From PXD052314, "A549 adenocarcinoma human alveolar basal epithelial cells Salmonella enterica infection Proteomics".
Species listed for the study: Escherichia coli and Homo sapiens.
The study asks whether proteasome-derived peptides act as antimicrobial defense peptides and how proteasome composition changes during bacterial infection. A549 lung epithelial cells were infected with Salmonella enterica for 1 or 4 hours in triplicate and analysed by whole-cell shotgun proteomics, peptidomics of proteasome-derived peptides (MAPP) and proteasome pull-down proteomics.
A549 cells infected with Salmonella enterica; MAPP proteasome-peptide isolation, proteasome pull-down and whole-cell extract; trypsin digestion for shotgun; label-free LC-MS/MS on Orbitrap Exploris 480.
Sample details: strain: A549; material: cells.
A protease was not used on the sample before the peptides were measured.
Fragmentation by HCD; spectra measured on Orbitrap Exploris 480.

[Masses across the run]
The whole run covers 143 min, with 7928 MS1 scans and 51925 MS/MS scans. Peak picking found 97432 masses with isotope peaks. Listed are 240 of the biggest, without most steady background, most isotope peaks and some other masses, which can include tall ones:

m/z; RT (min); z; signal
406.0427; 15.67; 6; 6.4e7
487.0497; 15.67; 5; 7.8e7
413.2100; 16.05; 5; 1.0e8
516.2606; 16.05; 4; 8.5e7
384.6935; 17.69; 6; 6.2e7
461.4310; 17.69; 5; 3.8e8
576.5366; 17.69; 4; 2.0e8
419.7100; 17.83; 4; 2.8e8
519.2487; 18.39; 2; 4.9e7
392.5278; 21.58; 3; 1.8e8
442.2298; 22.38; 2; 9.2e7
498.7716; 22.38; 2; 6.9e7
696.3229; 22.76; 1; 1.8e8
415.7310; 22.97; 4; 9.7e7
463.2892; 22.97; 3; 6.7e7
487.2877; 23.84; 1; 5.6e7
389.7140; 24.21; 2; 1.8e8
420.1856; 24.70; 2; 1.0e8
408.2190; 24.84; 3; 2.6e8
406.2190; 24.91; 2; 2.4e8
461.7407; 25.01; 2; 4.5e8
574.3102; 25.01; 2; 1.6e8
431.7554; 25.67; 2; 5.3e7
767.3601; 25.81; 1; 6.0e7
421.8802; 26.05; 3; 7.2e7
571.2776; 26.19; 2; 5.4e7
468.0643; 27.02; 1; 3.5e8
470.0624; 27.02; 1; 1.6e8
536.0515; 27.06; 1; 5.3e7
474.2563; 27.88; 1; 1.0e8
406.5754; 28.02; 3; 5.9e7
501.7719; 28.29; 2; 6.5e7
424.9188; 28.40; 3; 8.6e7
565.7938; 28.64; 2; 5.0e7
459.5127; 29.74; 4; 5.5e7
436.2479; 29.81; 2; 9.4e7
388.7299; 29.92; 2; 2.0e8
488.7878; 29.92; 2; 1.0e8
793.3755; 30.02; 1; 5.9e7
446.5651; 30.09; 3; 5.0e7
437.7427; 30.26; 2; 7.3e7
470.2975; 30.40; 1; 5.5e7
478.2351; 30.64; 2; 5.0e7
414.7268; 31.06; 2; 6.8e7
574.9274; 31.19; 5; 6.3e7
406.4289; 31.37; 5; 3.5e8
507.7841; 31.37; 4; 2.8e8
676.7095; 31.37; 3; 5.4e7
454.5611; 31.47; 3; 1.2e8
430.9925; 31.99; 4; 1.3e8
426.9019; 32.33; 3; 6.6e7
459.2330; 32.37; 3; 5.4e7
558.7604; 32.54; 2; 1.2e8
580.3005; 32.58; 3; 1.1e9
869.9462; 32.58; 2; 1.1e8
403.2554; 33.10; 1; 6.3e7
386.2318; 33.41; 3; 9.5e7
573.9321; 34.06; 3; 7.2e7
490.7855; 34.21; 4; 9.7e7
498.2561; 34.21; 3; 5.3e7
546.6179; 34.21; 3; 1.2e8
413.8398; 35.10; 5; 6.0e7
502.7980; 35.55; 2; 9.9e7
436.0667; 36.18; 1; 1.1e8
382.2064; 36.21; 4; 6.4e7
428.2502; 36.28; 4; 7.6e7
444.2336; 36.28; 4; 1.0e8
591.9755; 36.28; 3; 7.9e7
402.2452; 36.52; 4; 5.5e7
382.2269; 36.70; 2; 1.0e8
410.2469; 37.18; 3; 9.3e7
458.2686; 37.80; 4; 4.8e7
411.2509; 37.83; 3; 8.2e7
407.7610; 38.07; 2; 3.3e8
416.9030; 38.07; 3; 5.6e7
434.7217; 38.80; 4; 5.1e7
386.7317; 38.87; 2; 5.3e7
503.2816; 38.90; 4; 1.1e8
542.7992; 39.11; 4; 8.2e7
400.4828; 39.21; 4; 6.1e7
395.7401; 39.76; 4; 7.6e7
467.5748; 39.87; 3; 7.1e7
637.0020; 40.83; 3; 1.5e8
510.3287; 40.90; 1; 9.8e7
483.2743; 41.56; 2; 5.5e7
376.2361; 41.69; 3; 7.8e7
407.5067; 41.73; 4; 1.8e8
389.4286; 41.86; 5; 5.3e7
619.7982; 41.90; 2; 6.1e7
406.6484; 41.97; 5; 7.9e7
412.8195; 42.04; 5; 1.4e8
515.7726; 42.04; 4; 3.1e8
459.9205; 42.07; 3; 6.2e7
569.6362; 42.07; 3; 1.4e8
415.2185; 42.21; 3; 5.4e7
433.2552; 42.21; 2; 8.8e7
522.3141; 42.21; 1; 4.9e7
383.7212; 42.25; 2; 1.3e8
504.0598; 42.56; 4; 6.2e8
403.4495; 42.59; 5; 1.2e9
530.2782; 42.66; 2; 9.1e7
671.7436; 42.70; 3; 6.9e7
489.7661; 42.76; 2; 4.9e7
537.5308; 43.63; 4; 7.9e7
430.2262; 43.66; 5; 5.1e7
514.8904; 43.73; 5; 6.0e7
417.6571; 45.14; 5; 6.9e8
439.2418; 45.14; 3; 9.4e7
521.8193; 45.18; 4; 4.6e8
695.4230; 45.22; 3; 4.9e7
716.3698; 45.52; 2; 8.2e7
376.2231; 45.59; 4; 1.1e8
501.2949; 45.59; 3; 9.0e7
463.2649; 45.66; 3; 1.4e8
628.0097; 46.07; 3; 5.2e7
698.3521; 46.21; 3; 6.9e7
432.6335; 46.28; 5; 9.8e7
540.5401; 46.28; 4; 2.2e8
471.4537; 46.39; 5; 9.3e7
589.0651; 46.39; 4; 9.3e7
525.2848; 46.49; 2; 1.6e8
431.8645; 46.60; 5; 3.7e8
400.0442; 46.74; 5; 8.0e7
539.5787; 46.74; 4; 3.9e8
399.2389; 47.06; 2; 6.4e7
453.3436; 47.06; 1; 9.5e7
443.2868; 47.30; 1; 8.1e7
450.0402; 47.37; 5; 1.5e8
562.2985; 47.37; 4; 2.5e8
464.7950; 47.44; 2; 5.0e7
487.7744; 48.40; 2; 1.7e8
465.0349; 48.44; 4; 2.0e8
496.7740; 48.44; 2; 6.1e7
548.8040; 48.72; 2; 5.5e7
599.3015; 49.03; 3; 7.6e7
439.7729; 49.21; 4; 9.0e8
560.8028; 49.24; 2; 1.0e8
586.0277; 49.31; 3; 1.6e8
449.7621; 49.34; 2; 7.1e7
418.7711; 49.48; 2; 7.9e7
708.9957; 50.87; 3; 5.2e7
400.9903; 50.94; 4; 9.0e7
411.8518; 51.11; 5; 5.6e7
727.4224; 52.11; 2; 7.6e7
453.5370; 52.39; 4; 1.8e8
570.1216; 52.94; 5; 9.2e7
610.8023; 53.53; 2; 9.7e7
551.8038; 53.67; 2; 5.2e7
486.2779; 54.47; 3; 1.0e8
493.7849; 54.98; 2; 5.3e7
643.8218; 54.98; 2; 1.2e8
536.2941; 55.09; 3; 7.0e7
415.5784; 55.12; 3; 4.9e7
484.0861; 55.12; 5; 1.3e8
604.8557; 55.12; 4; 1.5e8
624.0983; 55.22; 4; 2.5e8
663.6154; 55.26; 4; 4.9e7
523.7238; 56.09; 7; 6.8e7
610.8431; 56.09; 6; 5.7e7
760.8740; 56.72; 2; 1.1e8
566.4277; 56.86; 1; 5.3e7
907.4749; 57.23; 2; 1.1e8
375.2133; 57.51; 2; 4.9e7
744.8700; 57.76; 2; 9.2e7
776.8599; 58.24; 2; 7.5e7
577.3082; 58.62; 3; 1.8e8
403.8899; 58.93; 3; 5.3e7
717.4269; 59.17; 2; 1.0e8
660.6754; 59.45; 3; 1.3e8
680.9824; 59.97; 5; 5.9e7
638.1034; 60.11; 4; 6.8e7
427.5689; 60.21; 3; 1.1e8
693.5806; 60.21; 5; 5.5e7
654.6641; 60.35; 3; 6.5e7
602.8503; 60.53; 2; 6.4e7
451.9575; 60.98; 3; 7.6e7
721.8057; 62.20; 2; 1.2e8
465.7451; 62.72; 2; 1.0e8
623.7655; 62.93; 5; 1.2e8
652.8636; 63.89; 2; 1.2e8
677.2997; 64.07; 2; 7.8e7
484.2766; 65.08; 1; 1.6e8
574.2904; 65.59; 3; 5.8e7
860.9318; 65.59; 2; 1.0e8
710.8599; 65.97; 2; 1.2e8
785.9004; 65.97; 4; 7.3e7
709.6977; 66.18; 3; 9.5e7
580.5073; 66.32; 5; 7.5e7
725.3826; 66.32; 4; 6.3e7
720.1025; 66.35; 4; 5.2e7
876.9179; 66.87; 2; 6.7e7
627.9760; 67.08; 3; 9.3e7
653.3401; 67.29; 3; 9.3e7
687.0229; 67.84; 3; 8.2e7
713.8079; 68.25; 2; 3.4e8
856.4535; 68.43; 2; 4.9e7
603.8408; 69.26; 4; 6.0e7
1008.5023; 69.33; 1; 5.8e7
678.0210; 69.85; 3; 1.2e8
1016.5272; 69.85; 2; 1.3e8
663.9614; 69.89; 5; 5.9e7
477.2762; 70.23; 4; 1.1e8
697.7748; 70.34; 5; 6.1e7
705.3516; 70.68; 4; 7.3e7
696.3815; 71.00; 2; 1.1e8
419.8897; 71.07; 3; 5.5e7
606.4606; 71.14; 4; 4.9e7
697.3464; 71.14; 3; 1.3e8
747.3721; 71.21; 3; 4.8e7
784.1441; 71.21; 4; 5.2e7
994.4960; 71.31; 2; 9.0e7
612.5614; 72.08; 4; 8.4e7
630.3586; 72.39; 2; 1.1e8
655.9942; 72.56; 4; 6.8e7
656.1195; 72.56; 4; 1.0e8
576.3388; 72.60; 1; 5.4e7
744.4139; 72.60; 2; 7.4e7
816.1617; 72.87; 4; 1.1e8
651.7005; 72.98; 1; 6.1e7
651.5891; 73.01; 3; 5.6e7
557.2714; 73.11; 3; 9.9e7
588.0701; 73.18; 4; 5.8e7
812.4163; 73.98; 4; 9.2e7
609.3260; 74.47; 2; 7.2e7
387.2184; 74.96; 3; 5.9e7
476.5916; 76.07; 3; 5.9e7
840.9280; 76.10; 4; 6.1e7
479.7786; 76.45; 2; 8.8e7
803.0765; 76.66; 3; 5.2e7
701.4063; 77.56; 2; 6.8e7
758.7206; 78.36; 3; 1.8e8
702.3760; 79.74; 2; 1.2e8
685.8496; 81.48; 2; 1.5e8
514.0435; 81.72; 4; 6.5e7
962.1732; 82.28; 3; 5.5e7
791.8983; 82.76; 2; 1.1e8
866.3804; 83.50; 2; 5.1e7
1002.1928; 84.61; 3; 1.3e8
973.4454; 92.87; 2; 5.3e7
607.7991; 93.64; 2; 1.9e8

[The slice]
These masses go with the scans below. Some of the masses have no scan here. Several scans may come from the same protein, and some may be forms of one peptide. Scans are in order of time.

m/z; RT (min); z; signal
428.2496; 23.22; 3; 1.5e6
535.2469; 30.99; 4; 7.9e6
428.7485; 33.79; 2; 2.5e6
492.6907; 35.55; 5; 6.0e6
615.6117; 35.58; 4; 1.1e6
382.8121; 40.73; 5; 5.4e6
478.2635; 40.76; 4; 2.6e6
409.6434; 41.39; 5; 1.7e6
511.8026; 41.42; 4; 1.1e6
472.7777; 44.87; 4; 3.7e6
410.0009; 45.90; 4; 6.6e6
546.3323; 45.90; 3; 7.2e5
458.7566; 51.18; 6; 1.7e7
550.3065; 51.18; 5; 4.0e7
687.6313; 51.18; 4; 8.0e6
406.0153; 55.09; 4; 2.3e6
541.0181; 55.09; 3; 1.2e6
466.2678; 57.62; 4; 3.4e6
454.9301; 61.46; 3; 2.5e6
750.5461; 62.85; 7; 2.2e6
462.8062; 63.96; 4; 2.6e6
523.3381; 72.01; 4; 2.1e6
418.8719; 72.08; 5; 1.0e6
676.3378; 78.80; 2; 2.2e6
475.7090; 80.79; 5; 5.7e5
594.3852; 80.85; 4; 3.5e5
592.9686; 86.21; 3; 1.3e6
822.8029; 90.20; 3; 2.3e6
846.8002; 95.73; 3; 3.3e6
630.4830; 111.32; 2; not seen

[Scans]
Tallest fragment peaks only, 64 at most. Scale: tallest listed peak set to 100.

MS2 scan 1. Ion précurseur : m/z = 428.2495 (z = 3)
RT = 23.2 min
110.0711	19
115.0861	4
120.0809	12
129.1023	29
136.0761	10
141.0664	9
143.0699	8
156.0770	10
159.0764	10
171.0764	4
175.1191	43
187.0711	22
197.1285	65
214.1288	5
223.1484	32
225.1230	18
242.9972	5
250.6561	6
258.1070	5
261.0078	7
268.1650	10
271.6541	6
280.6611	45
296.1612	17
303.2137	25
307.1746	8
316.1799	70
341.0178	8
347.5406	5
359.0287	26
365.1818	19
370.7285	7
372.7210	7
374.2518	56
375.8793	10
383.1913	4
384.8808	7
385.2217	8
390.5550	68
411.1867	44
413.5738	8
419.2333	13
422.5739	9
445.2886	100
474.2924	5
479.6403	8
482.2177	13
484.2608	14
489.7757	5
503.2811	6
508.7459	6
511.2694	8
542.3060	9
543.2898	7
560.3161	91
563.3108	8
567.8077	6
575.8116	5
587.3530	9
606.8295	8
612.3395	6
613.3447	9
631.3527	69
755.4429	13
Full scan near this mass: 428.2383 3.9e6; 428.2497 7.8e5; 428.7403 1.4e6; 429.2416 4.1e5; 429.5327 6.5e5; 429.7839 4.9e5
Best hit: none found

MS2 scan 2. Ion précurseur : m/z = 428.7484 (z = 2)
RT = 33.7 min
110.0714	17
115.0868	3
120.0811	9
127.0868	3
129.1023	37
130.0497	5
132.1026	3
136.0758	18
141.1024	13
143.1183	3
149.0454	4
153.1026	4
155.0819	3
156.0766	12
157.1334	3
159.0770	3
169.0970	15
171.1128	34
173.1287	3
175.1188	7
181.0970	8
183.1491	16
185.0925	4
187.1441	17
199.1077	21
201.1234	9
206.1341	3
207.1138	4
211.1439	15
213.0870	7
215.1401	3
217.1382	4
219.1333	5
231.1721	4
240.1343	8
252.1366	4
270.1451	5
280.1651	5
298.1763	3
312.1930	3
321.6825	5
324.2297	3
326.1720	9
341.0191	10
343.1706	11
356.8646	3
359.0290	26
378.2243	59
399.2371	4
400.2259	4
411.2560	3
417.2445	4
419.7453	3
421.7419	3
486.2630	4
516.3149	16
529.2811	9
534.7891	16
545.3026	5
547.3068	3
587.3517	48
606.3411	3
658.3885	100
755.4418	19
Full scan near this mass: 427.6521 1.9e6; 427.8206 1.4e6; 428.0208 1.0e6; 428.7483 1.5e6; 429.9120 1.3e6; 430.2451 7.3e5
Best hit: TPAAVREL
Match probability: 0.95
Source protein: Acidic leucine-rich nuclear phosphoprotein 32 family member B (ANP32B, Q92688)
Annotation: 132.1026 [y1]; 141.1024 [internal-PA-CO]; 169.0970 [internal-PA]; 171.1128 [a2]; 181.0970 [b2-H2O]; 199.1077 [b2]; 240.1343 [internal-PAA]; 252.1366 [b3-H2O]; 270.1451 [b3]; 378.2243 [y7^2]; 399.2371 [y3-H2O]; 417.2445 [y3]; 419.7453 [prec-H2O^2]; 516.3149 [y4]; 587.3517 [y5]; 658.3885 [y6]; 755.4418 [y7]

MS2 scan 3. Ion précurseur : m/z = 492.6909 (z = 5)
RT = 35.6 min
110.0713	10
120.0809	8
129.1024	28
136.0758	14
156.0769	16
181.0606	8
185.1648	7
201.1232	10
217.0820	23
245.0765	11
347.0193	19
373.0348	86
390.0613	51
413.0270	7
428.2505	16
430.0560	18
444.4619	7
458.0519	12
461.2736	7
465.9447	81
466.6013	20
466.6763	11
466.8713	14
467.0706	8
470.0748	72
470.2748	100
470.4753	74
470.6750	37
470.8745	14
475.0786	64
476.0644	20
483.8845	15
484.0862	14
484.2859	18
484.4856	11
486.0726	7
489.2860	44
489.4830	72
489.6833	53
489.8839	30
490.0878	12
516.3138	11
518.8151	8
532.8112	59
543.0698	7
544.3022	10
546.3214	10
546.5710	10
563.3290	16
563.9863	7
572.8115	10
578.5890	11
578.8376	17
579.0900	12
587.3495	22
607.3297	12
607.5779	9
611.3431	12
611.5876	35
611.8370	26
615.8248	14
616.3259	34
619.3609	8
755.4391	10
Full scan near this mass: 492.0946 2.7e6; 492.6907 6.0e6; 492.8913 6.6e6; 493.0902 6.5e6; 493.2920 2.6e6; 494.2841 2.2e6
Relative to scan 2, this peptide measures about 1602.94 Da heavier. The peaks in common include scan 2's y4, y5 and y7.
Best hit: MKRRIHLELRNRTPAAVREL
Match probability: 0.90
Source protein: Acidic leucine-rich nuclear phosphoprotein 32 family member B (ANP32B, Q92688)
Annotation: 110.0713 [imm H]; 428.2505 [y11^3]; 465.9447 [y12^3]; 489.2860 [prec-NH3^5]; 489.4830 [prec-NH3^5 iso1]; 489.6833 [prec-NH3^5 iso2]; 489.8839 [prec-NH3^5 iso3]; 516.3138 [y4]; 532.8112 [b8^2]; 587.3495 [y5]; 755.4391 [y7]

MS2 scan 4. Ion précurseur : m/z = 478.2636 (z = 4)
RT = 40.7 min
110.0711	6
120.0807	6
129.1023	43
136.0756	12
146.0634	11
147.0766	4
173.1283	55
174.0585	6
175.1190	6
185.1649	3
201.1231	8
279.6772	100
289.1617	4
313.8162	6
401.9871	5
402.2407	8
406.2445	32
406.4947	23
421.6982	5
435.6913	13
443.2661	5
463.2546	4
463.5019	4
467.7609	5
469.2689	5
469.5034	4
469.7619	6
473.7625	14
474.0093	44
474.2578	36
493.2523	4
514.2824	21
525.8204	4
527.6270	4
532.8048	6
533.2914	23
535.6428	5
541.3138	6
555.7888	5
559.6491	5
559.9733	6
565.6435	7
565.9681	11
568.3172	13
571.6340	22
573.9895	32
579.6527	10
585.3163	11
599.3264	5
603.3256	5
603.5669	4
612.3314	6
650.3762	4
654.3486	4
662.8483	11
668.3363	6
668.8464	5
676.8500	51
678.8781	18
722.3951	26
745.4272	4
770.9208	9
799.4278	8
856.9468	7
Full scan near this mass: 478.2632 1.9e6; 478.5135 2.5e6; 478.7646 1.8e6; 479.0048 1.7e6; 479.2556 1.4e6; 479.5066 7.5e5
Best hit: [+42.0106]-MDMKRRIHLELRNR
Match probability: 0.99
Source protein: Acidic leucine-rich nuclear phosphoprotein 32 family member B (ANP32B, Q92688)
Annotation: 110.0711 [imm H]; 146.0634 [a1]; 174.0585 [b1]; 175.1190 [y1]; 279.6772 [y4^2]; 289.1617 [y2]; 406.2445 [y12^4]; 406.4947 [y12^4 iso1]; 469.2689 [y7^2]; 473.7625 [prec-H2O^4]; 474.0093 [prec-NH3^4]; 474.2578 [prec-NH3^4 iso1]; 555.7888 [b8^2]; 603.3256 [b9-H2O^2]; 612.3314 [b9^2]; 668.3363 [b10-NH3^2]; 676.8500 [b10^2]

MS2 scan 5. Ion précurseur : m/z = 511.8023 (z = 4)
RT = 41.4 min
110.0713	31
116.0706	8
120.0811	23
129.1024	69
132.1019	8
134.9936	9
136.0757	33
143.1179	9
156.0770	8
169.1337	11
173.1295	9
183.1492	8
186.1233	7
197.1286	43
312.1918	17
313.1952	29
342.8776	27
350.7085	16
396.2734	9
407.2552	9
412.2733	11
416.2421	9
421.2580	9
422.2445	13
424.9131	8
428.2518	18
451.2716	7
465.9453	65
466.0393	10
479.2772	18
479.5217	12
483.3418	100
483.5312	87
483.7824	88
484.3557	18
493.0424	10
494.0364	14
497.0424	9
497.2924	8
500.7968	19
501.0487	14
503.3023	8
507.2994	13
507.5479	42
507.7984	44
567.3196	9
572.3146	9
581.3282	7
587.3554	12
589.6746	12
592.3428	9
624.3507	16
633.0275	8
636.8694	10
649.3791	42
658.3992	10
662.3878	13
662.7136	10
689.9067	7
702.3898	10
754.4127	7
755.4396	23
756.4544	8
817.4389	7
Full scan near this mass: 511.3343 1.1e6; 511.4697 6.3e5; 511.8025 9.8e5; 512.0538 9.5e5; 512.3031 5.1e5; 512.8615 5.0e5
Relative to scan 3, the neutral mass is about 415.24 Da lighter. Recurring here: that scan's y5, y7, y11^3 and y12^3.
Best hit: RIHLELRNRTPAAVREL
Match probability: 0.99
Source protein: Acidic leucine-rich nuclear phosphoprotein 32 family member B (ANP32B, Q92688)
Annotation: 110.0713 [imm H]; 132.1019 [y1]; 407.2552 [b3]; 428.2518 [y11^3]; 451.2716 [b7-NH3^2]; 465.9453 [y12^3]; 503.3023 [b4-NH3]; 507.2994 [prec-H2O^4]; 507.5479 [prec-NH3^4]; 507.7984 [b8-H2O^2]; 587.3554 [y5]; 592.3428 [y15^3]; 624.3507 [internal-PAAVRE]; 636.8694 [b10-NH3^2]; 649.3791 [b5]; 658.3992 [y6]; 689.9067 [y12-NH3^2]; 754.4127 [y13-NH3^2]; 755.4396 [y7]

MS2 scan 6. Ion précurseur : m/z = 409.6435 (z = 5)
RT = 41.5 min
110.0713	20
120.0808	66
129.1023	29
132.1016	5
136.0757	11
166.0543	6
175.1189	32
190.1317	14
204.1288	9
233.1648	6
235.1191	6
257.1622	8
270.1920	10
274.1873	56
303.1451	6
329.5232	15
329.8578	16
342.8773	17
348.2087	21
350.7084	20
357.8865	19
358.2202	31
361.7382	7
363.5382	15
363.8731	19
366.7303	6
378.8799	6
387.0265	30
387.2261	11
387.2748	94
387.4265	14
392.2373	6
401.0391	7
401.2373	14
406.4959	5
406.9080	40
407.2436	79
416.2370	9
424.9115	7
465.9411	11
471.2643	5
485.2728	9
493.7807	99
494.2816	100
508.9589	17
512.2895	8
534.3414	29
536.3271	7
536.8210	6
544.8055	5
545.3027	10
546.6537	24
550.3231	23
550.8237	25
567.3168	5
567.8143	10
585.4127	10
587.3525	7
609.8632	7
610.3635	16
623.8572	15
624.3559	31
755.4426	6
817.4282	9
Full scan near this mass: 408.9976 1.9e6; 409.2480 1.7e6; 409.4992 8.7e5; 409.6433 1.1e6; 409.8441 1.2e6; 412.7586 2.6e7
The same neutral mass as scan 5, at another charge and at about the same time. Recurring here: that scan's y1, y5, y7 and y12^3.
Best hit: RIHLELRNRTPAAVREL
Match probability: 0.90
Source protein: Acidic leucine-rich nuclear phosphoprotein 32 family member B (ANP32B, Q92688)
Annotation: 110.0713 [imm H]; 132.1016 [y1]; 204.1288 [b3^2]; 270.1920 [b2]; 407.2436 [b3]; 465.9411 [y12^3]; 508.9589 [y13^3]; 546.6537 [y14^3]; 587.3525 [y5]; 755.4426 [y7]

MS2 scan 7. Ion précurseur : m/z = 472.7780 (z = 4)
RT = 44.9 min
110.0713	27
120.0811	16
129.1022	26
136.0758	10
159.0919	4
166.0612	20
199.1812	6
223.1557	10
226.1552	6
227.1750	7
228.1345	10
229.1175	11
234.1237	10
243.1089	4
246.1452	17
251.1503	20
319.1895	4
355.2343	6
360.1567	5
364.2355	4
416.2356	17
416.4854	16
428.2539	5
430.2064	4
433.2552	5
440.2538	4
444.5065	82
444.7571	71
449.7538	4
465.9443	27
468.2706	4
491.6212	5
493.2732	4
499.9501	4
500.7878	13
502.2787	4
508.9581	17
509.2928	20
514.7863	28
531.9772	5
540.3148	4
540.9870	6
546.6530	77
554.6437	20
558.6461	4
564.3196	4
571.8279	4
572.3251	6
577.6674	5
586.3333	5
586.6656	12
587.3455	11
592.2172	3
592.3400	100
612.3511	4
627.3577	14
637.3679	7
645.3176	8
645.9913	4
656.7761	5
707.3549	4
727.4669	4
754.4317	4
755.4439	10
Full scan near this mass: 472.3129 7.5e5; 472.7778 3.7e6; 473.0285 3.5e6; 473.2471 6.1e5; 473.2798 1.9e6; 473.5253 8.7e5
Against scan 5, this peptide measures about 156.10 Da lighter. The peaks in common include that scan's y5, y7, y11^3, y12^3 and y15^3. Moved by the same mass: that scan's b3 to 251.1503 (b2 here), b5 to 493.2732 (b4 here).
Best hit: IHLELRNRTPAAVREL
Match probability: 0.99
Source protein: Acidic leucine-rich nuclear phosphoprotein 32 family member B (ANP32B, Q92688)
Annotation: 110.0713 [imm H]; 223.1557 [a2]; 251.1503 [b2]; 364.2355 [b3]; 428.2539 [y11^3]; 444.5065 [y15^4]; 444.7571 [y15^4 iso1]; 465.9443 [y12^3]; 468.2706 [prec-H2O^4]; 493.2732 [b4]; 508.9581 [y13^3]; 509.2928 [y13^3 iso1]; 546.6530 [y14^3]; 586.3333 [b15^3]; 587.3455 [y5]; 592.3400 [y15^3]; 754.4317 [y13-NH3^2]; 755.4439 [y7]

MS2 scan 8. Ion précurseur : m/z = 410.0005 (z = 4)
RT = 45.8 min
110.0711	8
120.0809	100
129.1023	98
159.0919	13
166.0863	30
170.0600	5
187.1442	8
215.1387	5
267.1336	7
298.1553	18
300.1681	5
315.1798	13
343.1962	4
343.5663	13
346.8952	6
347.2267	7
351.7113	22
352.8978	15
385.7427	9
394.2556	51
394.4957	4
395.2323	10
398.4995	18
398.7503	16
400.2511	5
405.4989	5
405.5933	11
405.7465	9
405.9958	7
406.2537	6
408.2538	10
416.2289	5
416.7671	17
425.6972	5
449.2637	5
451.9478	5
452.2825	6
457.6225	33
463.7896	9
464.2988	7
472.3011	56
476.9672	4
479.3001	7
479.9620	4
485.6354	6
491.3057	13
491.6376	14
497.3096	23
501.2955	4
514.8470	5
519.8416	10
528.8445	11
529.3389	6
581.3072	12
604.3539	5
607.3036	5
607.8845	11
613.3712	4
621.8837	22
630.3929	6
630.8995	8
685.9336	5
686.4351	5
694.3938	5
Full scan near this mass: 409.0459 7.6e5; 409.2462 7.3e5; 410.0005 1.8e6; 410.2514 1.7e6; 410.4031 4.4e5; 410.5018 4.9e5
Best hit: KRRFNIKLWKTF
Match probability: 0.99
Source protein: Serine/threonine-protein phosphatase PP1-beta catalytic subunit (PPP1CB, P62140)
Annotation: 120.0809 [imm F]; 159.0919 [imm W]; 166.0863 [y1]; 267.1336 [y2]; 300.1681 [internal-LW]; 315.1798 [internal-WK]; 343.1962 [b5-NH3^2]; 351.7113 [b5^2]; 352.8978 [b8^3]; 395.2323 [y3]; 405.4989 [prec-H2O^4]; 405.7465 [prec-NH3^4]; 405.9958 [prec-NH3^4 iso1]; 408.2538 [b6^2]; 416.2289 [internal-WKT]; 457.6225 [b10^3]; 463.7896 [b7-NH3^2]; 472.3011 [b7^2]; 491.3057 [b11^3]; 491.6376 [b11^3 iso1]; 519.8416 [b8-H2O^2]; 528.8445 [b8^2]; 581.3072 [y4]; 613.3712 [b9-NH3^2]; 621.8837 [b9^2]; 685.9336 [b10^2]; 686.4351 [b10^2 iso1]; 694.3938 [y5]

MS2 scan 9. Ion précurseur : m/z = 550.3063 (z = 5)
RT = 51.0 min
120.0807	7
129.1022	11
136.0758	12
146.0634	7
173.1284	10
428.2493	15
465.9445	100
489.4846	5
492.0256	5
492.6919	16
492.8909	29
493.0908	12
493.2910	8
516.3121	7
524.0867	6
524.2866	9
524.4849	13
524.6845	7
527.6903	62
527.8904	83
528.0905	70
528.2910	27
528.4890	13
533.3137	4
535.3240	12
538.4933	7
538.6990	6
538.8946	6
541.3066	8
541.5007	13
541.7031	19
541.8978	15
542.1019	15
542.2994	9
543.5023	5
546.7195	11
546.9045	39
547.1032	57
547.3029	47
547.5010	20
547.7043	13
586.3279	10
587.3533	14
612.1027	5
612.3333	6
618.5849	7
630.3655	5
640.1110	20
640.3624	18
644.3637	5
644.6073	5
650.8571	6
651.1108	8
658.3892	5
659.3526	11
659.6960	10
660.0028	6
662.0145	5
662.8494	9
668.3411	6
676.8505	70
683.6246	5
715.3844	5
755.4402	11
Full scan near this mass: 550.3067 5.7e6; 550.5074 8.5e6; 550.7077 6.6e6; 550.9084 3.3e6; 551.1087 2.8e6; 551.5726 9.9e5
Against scan 3, the neutral mass is about 288.08 Da heavier. Shared peaks include scan 3's y4, y5, y7, y11^3 and y12^3. Moved by the same mass, divided by the ion's charge: that scan's b8^2 to 676.8505 (b10^2 here).
Best hit: [+42.0106]-MDMKRRIHLELRNRTPAAVREL
Match probability: 0.90
Source protein: Acidic leucine-rich nuclear phosphoprotein 32 family member B (ANP32B, Q92688)
Annotation: 146.0634 [a1]; 428.2493 [y11^3]; 465.9445 [y12^3]; 492.6919 [y20^5]; 492.8909 [y20^5 iso1]; 493.0908 [y20^5 iso2]; 493.2910 [y20^5 iso3]; 516.3121 [y4]; 546.9045 [prec-NH3^5]; 547.1032 [prec-NH3^5 iso1]; 547.3029 [prec-NH3^5 iso2]; 547.5010 [prec-NH3^5 iso3]; 587.3533 [y5]; 612.3333 [b9^2]; 658.3892 [y6]; 668.3411 [b10-NH3^2]; 676.8505 [b10^2]; 755.4402 [y7]

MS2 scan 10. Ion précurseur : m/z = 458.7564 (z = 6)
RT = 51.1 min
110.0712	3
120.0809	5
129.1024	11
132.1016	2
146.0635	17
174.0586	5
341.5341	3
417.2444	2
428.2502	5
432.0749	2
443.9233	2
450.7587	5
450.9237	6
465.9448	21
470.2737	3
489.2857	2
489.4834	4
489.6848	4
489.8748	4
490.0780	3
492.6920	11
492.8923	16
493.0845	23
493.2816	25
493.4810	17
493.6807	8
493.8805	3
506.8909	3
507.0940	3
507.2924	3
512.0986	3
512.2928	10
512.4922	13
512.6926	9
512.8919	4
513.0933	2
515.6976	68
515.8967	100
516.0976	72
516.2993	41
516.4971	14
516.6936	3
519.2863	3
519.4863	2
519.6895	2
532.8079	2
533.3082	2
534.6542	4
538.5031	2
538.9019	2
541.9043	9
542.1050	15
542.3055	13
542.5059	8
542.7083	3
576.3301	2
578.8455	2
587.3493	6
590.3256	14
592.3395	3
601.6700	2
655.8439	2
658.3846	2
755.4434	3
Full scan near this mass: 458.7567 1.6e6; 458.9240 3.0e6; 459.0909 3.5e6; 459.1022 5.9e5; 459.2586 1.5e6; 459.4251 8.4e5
Same neutral mass as scan 9, at another charge and at about the same time. Recurring here: that scan's y5, y6, y7, y11^3 and y12^3.
Best hit: [+42.0106]-MDMKRRIHLELRNRTPAAVREL
Match probability: 0.90
Source protein: Acidic leucine-rich nuclear phosphoprotein 32 family member B (ANP32B, Q92688)
Annotation: 110.0712 [imm H]; 132.1016 [y1]; 146.0635 [a1]; 174.0586 [b1]; 417.2444 [y3]; 428.2502 [y11^3]; 465.9448 [y12^3]; 587.3493 [y5]; 592.3395 [y15^3]; 658.3846 [y6]; 755.4434 [y7]

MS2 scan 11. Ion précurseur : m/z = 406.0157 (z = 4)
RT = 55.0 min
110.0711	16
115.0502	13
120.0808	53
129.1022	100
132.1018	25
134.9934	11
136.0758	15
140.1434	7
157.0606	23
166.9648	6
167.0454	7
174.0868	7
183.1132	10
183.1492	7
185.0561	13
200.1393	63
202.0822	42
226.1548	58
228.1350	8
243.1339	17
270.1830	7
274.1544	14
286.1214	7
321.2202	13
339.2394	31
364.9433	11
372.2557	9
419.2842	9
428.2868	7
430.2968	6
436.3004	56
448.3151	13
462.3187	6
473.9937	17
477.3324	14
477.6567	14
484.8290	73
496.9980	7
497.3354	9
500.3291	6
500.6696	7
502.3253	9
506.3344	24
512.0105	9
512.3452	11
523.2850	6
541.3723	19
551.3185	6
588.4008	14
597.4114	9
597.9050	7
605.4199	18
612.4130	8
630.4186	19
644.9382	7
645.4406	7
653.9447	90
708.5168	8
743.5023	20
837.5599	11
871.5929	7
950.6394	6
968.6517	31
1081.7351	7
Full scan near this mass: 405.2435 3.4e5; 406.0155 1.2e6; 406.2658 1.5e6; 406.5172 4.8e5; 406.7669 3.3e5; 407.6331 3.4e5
Best hit: SNLPKLPKLKKLEL
Match probability: 0.99
Source protein: Acidic leucine-rich nuclear phosphoprotein 32 family member B (ANP32B, Q92688)
Annotation: 132.1018 [y1]; 174.0868 [a2]; 185.0561 [b2-NH3]; 200.1393 [internal-NL-CO]; 202.0822 [b2]; 226.1548 [internal-PK]; 228.1350 [internal-NL]; 243.1339 [y2-H2O]; 339.2394 [internal-LPK]; 372.2557 [y6^2]; 436.3004 [y7^2]; 473.9937 [y12^3]; 484.8290 [y8^2]; 502.3253 [y4]; 512.0105 [y13^3]; 512.3452 [y13^3 iso1]; 523.2850 [b5-NH3]; 541.3723 [y9^2]; 605.4199 [y10^2]; 612.4130 [y5-H2O]; 630.4186 [y5]; 644.9382 [y11-H2O^2]; 645.4406 [y11-H2O^2 iso1]; 653.9447 [y11^2]; 708.5168 [internal-PKLKKL]; 743.5023 [y6]; 871.5929 [y7]; 950.6394 [y8-H2O]; 968.6517 [y8]; 1081.7351 [y9]

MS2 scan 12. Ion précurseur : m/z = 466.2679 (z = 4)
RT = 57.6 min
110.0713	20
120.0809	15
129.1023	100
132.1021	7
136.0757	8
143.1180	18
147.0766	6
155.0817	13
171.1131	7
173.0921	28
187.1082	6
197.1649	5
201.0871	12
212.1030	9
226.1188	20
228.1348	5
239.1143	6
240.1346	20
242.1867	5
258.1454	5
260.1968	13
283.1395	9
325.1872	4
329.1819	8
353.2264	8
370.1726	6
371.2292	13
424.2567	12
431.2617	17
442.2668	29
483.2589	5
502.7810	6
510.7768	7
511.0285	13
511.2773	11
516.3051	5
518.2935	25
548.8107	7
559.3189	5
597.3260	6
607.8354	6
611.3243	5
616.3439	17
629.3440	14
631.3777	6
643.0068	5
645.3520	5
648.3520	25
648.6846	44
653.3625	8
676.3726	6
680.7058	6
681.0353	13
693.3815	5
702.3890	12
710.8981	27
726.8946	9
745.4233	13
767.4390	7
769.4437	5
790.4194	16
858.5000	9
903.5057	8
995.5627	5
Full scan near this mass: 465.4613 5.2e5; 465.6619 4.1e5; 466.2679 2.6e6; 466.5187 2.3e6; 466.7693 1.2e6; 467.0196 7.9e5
Best hit: AEKLPNLTHLNLSGNKL
Match probability: 0.99
Source protein: Acidic leucine-rich nuclear phosphoprotein 32 family member B (ANP32B, Q92688)
Annotation: 110.0713 [imm H]; 132.1021 [y1]; 173.0921 [a2]; 201.0871 [b2]; 240.1346 [internal-LSG-H2O]; 242.1867 [y2-H2O]; 258.1454 [internal-LSG]; 260.1968 [y2]; 325.1872 [internal-LPN]; 329.1819 [b3]; 371.2292 [internal-EKL]; 424.2567 [b4-H2O]; 431.2617 [y4]; 442.2668 [b4]; 502.7810 [b9^2]; 518.2935 [y5]; 548.8107 [y10^2]; 559.3189 [b10^2]; 607.8354 [b11-NH3^2]; 616.3439 [b11^2]; 631.3777 [y6]; 653.3625 [b6]; 702.3890 [y13-NH3^2]; 710.8981 [y13^2]; 745.4233 [y7]; 767.4390 [y14^2]; 858.5000 [y8]; 995.5627 [y9]

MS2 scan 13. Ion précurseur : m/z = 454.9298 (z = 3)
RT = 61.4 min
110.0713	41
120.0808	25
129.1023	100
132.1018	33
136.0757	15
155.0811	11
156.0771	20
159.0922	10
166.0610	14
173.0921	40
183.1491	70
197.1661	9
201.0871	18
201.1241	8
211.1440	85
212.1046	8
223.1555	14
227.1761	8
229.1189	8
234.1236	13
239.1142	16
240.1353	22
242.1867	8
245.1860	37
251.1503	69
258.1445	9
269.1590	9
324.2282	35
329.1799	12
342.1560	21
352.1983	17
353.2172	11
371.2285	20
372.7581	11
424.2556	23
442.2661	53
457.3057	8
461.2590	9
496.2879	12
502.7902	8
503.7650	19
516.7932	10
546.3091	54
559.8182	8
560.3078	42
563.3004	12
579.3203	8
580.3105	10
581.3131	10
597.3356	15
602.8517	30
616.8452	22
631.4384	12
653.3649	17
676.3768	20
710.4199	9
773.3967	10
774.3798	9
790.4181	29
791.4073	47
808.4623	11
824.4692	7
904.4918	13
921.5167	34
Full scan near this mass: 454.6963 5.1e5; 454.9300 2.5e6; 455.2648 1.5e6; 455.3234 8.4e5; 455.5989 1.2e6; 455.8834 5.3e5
Against scan 12, this peptide measures about 499.27 Da lighter. Shared peaks include that scan's b2, b3, b4, b6 and y1. Moved by the same mass, divided by the ion's charge: that scan's y9 to 496.2879 (y4 here), y13^2 to 461.2590 (y8^2 here).
Best hit: AEKLPNLTHLNL
Match probability: 0.99
Source protein: Acidic leucine-rich nuclear phosphoprotein 32 family member B (ANP32B, Q92688)
Annotation: 110.0713 [imm H]; 132.1018 [y1]; 173.0921 [a2]; 201.0871 [b2]; 229.1189 [y2-NH3]; 240.1353 [y4-NH3^2]; 329.1799 [b3]; 352.1983 [internal-LTH]; 353.2172 [internal-EKL-H2O]; 371.2285 [internal-EKL]; 424.2556 [b4-H2O]; 442.2661 [b4]; 461.2590 [y8^2]; 496.2879 [y4]; 579.3203 [y5-H2O]; 580.3105 [y5-NH3]; 597.3356 [y5]; 653.3649 [b6]; 676.3768 [internal-PNLTHL]; 710.4199 [y6]; 824.4692 [y7]; 904.4918 [y8-NH3]; 921.5167 [y8]

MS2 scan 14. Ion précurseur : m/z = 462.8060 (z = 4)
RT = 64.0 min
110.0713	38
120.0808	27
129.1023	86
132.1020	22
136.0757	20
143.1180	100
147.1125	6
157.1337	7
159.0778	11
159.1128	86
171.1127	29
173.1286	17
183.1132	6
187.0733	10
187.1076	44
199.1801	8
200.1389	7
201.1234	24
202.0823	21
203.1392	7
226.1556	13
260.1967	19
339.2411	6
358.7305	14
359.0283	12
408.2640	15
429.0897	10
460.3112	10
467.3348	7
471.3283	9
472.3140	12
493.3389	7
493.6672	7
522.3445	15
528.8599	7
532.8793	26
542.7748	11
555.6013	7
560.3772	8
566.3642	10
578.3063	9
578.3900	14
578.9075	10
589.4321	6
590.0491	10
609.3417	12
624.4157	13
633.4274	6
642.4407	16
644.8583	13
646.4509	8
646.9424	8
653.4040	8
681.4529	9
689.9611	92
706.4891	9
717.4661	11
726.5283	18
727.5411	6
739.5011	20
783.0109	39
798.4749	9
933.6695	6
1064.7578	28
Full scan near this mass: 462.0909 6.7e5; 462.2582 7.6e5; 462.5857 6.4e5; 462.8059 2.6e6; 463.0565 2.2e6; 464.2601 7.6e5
Best hit: GLISVSNLPKLPKLKKL
Match probability: 0.99
Source protein: Acidic leucine-rich nuclear phosphoprotein 32 family member B (ANP32B, Q92688)
Annotation: 132.1020 [y1]; 143.1180 [a2]; 171.1127 [b2]; 260.1967 [y2]; 339.2411 [internal-LPK]; 460.3112 [y12^3]; 467.3348 [internal-KLPK]; 493.3389 [y13^3]; 522.3445 [y14^3]; 532.8793 [y9^2]; 589.4321 [y10^2]; 646.4509 [y11^2]; 681.4529 [y12-NH3^2]; 689.9611 [y12^2]; 726.5283 [y6]; 739.5011 [y13^2]; 783.0109 [y14^2]; 1064.7578 [y9]

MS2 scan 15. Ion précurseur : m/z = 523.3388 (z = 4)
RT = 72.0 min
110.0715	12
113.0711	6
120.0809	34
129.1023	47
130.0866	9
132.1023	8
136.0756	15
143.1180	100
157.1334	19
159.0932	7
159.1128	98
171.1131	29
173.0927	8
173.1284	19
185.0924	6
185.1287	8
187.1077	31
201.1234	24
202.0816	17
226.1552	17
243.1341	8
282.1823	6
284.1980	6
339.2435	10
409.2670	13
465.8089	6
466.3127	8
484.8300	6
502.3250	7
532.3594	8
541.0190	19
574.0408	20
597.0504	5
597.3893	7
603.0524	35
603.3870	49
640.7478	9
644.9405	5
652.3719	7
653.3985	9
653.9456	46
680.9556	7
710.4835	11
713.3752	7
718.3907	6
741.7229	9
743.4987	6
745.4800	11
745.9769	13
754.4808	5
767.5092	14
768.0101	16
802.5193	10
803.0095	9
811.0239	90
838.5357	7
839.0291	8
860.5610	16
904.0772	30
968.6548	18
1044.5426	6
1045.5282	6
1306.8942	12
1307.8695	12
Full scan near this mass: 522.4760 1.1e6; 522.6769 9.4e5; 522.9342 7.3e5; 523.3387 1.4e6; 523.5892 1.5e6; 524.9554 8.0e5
Against scan 14, this peptide measures about 242.13 Da heavier. Shared peaks include scan 14's b2 and y1. Shifted by that mass, divided by the ion's charge: scan 14's y2 to 502.3250 (y4 here), y6 to 968.6548 (y8 here), y9 to 1306.8942 (y11 here), y9^2 to 653.9456 (y11^2 here), y10^2 to 710.4835 (y12^2 here).
Best hit: GLISVSNLPKLPKLKKLEL
Match probability: 0.99
Source protein: Acidic leucine-rich nuclear phosphoprotein 32 family member B (ANP32B, Q92688)
Annotation: 132.1023 [y1]; 143.1180 [a2]; 159.1128 [internal-SV-CO]; 171.1131 [b2]; 173.1284 [internal-IS-CO]; 187.1077 [internal-SV]; 201.1234 [internal-IS]; 202.0816 [internal-SN]; 226.1552 [internal-PK]; 243.1341 [y2-H2O]; 284.1980 [b3]; 484.8300 [y8^2]; 502.3250 [y4]; 541.0190 [y14^3]; 574.0408 [y15^3]; 603.0524 [y16^3]; 603.3870 [y16^3 iso1]; 640.7478 [y17^3]; 644.9405 [y11-H2O^2]; 653.9456 [y11^2]; 710.4835 [y12^2]; 743.4987 [y6]; 767.5092 [y13^2]; 768.0101 [y13^2 iso1]; 802.5193 [y14-NH3^2]; 811.0239 [y14^2]; 860.5610 [y15^2]; 904.0772 [y16^2]; 968.6548 [y8]; 1306.8942 [y11]

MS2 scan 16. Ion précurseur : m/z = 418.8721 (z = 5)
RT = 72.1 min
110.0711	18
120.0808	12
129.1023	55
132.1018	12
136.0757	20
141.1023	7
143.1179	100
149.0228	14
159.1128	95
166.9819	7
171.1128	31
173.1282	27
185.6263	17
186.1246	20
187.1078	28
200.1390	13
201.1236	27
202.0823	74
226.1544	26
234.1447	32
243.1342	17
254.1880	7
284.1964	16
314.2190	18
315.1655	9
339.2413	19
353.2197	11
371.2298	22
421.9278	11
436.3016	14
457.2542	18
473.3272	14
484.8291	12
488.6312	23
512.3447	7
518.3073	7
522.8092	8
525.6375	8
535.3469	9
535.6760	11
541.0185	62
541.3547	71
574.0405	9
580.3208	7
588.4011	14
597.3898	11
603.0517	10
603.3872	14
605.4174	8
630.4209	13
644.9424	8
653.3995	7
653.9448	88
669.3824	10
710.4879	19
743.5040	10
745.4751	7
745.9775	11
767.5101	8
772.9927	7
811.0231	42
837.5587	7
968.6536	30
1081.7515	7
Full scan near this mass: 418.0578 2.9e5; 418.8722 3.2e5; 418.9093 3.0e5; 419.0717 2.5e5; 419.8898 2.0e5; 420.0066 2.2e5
Same neutral mass as scan 15, in a different charge state and at about the same time. Recurring here: that scan's y8^2, y11^2, y12^2, y13^2, y14^2, y14^3, y15^3 and y16^3.
Best hit: GLISVSNLPKLPKLKKLEL
Match probability: 0.99
Source protein: Acidic leucine-rich nuclear phosphoprotein 32 family member B (ANP32B, Q92688)
Annotation: 132.1018 [y1]; 143.1179 [a2]; 171.1128 [b2]; 243.1342 [y2-H2O]; 284.1964 [b3]; 315.1655 [internal-SNL]; 339.2413 [internal-LPK]; 353.2197 [b4-H2O]; 371.2298 [b4]; 436.3016 [y7^2]; 484.8291 [y8^2]; 541.0185 [y14^3]; 541.3547 [y14^3 iso1]; 574.0405 [y15^3]; 603.0517 [y16^3]; 603.3872 [y16^3 iso1]; 605.4174 [y10^2]; 630.4209 [y5]; 644.9424 [y11-H2O^2]; 653.9448 [y11^2]; 710.4879 [y12^2]; 743.5040 [y6]; 767.5101 [y13^2]; 811.0231 [y14^2]; 968.6536 [y8]

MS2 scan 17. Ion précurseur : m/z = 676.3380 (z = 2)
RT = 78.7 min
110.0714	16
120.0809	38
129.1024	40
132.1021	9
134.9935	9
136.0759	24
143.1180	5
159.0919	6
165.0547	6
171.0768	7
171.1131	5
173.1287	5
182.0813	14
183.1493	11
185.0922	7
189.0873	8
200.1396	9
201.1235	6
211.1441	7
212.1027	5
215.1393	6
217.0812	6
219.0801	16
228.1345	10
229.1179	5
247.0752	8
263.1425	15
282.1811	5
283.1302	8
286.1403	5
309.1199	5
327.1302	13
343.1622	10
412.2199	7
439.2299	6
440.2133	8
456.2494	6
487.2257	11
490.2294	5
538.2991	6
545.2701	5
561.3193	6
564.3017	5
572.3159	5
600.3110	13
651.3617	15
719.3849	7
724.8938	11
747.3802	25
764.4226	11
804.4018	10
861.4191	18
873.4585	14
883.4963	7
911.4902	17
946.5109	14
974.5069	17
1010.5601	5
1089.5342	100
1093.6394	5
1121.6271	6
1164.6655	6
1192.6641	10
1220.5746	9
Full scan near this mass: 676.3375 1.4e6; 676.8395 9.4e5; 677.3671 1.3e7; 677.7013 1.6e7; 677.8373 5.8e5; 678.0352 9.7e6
Best hit: SENRIFGGLDML
Match probability: 0.99
Source protein: Acidic leucine-rich nuclear phosphoprotein 32 family member B (ANP32B, Q92688)
Annotation: 120.0809 [imm F]; 132.1021 [y1]; 189.0873 [a2]; 217.0812 [b2]; 228.1345 [internal-GGL]; 263.1425 [y2]; 286.1403 [internal-GLD]; 343.1622 [internal-GGLD]; 487.2257 [b4]; 545.2701 [b10^2]; 572.3159 [a5]; 600.3110 [b5]; 719.3849 [a6]; 747.3802 [b6]; 804.4018 [b7]; 861.4191 [b8]; 946.5109 [a9]; 974.5069 [b9]; 1089.5342 [b10]; 1220.5746 [b11]

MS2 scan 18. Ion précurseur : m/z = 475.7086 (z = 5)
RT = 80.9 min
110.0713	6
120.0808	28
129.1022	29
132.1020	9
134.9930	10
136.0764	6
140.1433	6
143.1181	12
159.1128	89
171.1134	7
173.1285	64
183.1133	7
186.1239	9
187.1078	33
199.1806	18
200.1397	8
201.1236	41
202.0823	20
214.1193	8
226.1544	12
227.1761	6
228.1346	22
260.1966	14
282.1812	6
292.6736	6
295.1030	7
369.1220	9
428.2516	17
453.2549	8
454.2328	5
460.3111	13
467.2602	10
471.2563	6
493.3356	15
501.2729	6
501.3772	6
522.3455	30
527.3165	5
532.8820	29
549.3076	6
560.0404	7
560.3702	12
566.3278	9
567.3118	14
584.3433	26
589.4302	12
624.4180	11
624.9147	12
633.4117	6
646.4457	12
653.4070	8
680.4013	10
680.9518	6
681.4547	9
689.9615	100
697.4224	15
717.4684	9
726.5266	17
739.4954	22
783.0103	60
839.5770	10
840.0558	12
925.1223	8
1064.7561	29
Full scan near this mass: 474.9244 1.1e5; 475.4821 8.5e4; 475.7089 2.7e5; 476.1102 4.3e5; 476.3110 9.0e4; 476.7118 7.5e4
Against scan 14, this peptide measures about 526.31 Da heavier. Shared peaks include scan 14's y10^2, y11^2, y12^2, y12^3, y13^2, y13^3, y14^2 and y14^3. Shifted by that mass: scan 14's b2 to 697.4224 (b7 here).
Best hit: SLINVGLISVSNLPKLPKLKKL
Match probability: 0.99
Source protein: Acidic leucine-rich nuclear phosphoprotein 32 family member B (ANP32B, Q92688)
Annotation: 132.1020 [y1]; 143.1181 [internal-GL-CO]; 159.1128 [internal-SV-CO]; 171.1134 [internal-GL]; 173.1285 [a2]; 183.1133 [b2-H2O]; 186.1239 [internal-NV-CO]; 187.1078 [internal-SV]; 199.1806 [internal-LI-CO]; 200.1397 [internal-IN-CO]; 201.1236 [b2]; 202.0823 [internal-SN]; 214.1193 [internal-NV]; 226.1544 [internal-PK]; 227.1761 [internal-LI]; 228.1346 [internal-IN]; 260.1966 [y2]; 428.2516 [b4]; 460.3111 [y12^3]; 493.3356 [y13^3]; 501.3772 [y4]; 522.3455 [y14^3]; 527.3165 [b5]; 532.8820 [y9^2]; 560.0404 [y15^3]; 560.3702 [y15^3 iso1]; 566.3278 [b6-H2O]; 567.3118 [b6-NH3]; 584.3433 [b6]; 589.4302 [y10^2]; 646.4457 [y11^2]; 680.4013 [b7-NH3]; 680.9518 [y12-H2O^2]; 681.4547 [y12-NH3^2]; 689.9615 [y12^2]; 697.4224 [b7]; 726.5266 [y6]; 739.4954 [y13^2]; 783.0103 [y14^2]; 1064.7561 [y9]

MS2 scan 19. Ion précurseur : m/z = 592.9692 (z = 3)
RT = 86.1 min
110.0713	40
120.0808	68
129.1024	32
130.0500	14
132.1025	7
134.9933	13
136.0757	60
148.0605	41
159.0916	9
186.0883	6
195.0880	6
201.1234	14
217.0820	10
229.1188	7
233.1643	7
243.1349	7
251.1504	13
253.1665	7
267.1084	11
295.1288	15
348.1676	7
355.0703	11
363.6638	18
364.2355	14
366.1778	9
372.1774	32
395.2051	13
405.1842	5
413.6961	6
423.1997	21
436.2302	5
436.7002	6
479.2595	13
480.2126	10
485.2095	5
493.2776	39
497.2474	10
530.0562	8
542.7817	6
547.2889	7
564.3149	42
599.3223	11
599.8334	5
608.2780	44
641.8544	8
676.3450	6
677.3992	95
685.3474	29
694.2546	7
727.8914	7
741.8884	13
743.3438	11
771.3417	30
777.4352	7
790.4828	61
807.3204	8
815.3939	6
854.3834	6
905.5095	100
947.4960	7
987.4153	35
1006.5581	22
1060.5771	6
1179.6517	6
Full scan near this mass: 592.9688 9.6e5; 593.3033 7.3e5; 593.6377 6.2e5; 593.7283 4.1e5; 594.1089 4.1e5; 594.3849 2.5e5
Best hit: GDIHGQYTDLLRLFE
Match probability: 0.99
Source protein: Serine/threonine-protein phosphatase PP1-beta catalytic subunit (PPP1CB, P62140)
Annotation: 110.0713 [imm H]; 120.0808 [imm F]; 130.0500 [y1-H2O]; 136.0757 [imm Y]; 148.0605 [y1]; 186.0883 [internal-GQ]; 195.0880 [internal-HG]; 201.1234 [internal-DI-CO]; 217.0820 [internal-TD]; 229.1188 [internal-DI]; 251.1504 [internal-IH]; 295.1288 [y2]; 366.1778 [internal-DIH]; 395.2051 [a4]; 405.1842 [b4-H2O]; 423.1997 [b4]; 436.2302 [internal-IHGQ]; 436.7002 [b8^2]; 485.2095 [b9-H2O^2]; 547.2889 [y4-NH3]; 564.3149 [y4]; 608.2780 [b6]; 676.3450 [b12-H2O^2]; 677.3992 [y5]; 685.3474 [b12^2]; 741.8884 [b13^2]; 743.3438 [a7]; 771.3417 [b7]; 790.4828 [y6]; 854.3834 [b8-H2O]; 905.5095 [y7]; 987.4153 [b9]; 1006.5581 [y8]

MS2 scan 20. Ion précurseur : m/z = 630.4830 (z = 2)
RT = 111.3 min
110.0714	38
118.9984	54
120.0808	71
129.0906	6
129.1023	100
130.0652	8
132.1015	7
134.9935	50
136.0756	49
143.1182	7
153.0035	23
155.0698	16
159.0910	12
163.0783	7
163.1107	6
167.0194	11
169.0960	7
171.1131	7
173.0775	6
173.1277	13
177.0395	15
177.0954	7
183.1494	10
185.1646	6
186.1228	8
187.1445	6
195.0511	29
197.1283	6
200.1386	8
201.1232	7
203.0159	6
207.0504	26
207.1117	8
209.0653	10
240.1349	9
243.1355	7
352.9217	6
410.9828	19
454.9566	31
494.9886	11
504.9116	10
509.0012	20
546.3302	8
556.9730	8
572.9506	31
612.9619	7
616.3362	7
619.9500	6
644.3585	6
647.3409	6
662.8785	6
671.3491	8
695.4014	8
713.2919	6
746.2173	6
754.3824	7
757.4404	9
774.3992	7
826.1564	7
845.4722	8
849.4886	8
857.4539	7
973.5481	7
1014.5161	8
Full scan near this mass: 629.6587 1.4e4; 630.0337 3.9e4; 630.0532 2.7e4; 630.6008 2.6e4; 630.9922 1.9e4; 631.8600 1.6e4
Best hit: unassigned

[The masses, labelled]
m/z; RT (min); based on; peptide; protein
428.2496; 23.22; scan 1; not assigned; -
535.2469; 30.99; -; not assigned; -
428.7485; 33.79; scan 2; TPAAVREL; ANP32B
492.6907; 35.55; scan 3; MKRRIHLELRNRTPAAVREL; ANP32B
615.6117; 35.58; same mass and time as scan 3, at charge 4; MKRRIHLELRNRTPAAVREL; ANP32B
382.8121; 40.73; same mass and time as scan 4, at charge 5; [+42.0106]-MDMKRRIHLELRNR; ANP32B
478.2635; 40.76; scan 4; [+42.0106]-MDMKRRIHLELRNR; ANP32B
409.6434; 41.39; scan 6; RIHLELRNRTPAAVREL; ANP32B
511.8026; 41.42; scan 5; RIHLELRNRTPAAVREL; ANP32B
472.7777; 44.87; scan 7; IHLELRNRTPAAVREL; ANP32B
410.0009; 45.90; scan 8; KRRFNIKLWKTF; PPP1CB
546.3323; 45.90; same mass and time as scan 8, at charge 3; KRRFNIKLWKTF; PPP1CB
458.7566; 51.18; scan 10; [+42.0106]-MDMKRRIHLELRNRTPAAVREL; ANP32B
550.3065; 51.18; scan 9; [+42.0106]-MDMKRRIHLELRNRTPAAVREL; ANP32B
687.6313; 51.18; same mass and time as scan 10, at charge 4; [+42.0106]-MDMKRRIHLELRNRTPAAVREL; ANP32B
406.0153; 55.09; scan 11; SNLPKLPKLKKLEL; ANP32B
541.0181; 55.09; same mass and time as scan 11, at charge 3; SNLPKLPKLKKLEL; ANP32B
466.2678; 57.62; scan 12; AEKLPNLTHLNLSGNKL; ANP32B
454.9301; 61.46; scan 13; AEKLPNLTHLNL; ANP32B
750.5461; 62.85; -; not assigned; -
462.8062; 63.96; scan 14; GLISVSNLPKLPKLKKL; ANP32B
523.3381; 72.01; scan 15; GLISVSNLPKLPKLKKLEL; ANP32B
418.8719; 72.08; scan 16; GLISVSNLPKLPKLKKLEL; ANP32B
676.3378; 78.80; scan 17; SENRIFGGLDML; ANP32B
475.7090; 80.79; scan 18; SLINVGLISVSNLPKLPKLKKL; ANP32B
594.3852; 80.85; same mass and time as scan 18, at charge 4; SLINVGLISVSNLPKLPKLKKL; ANP32B
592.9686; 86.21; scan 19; GDIHGQYTDLLRLFE; PPP1CB
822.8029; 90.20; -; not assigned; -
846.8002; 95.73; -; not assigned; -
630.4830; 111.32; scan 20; not assigned; -

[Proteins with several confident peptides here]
- Scans 2, 3, 4, 5, 6, 7, 9, 10, 11, 12, 13, 14, 15, 16, 17 and 18: 13 peptides of Acidic leucine-rich nuclear phosphoprotein 32 family member B (ANP32B, Q92688). These scans cover residues 1-22 and 48-100 of its 251 residues.
- Scans 8 and 19: 2 peptides of Serine/threonine-protein phosphatase PP1-beta catalytic subunit (PPP1CB, P62140). These scans cover residues 62-76 and 140-151 of its 327 residues.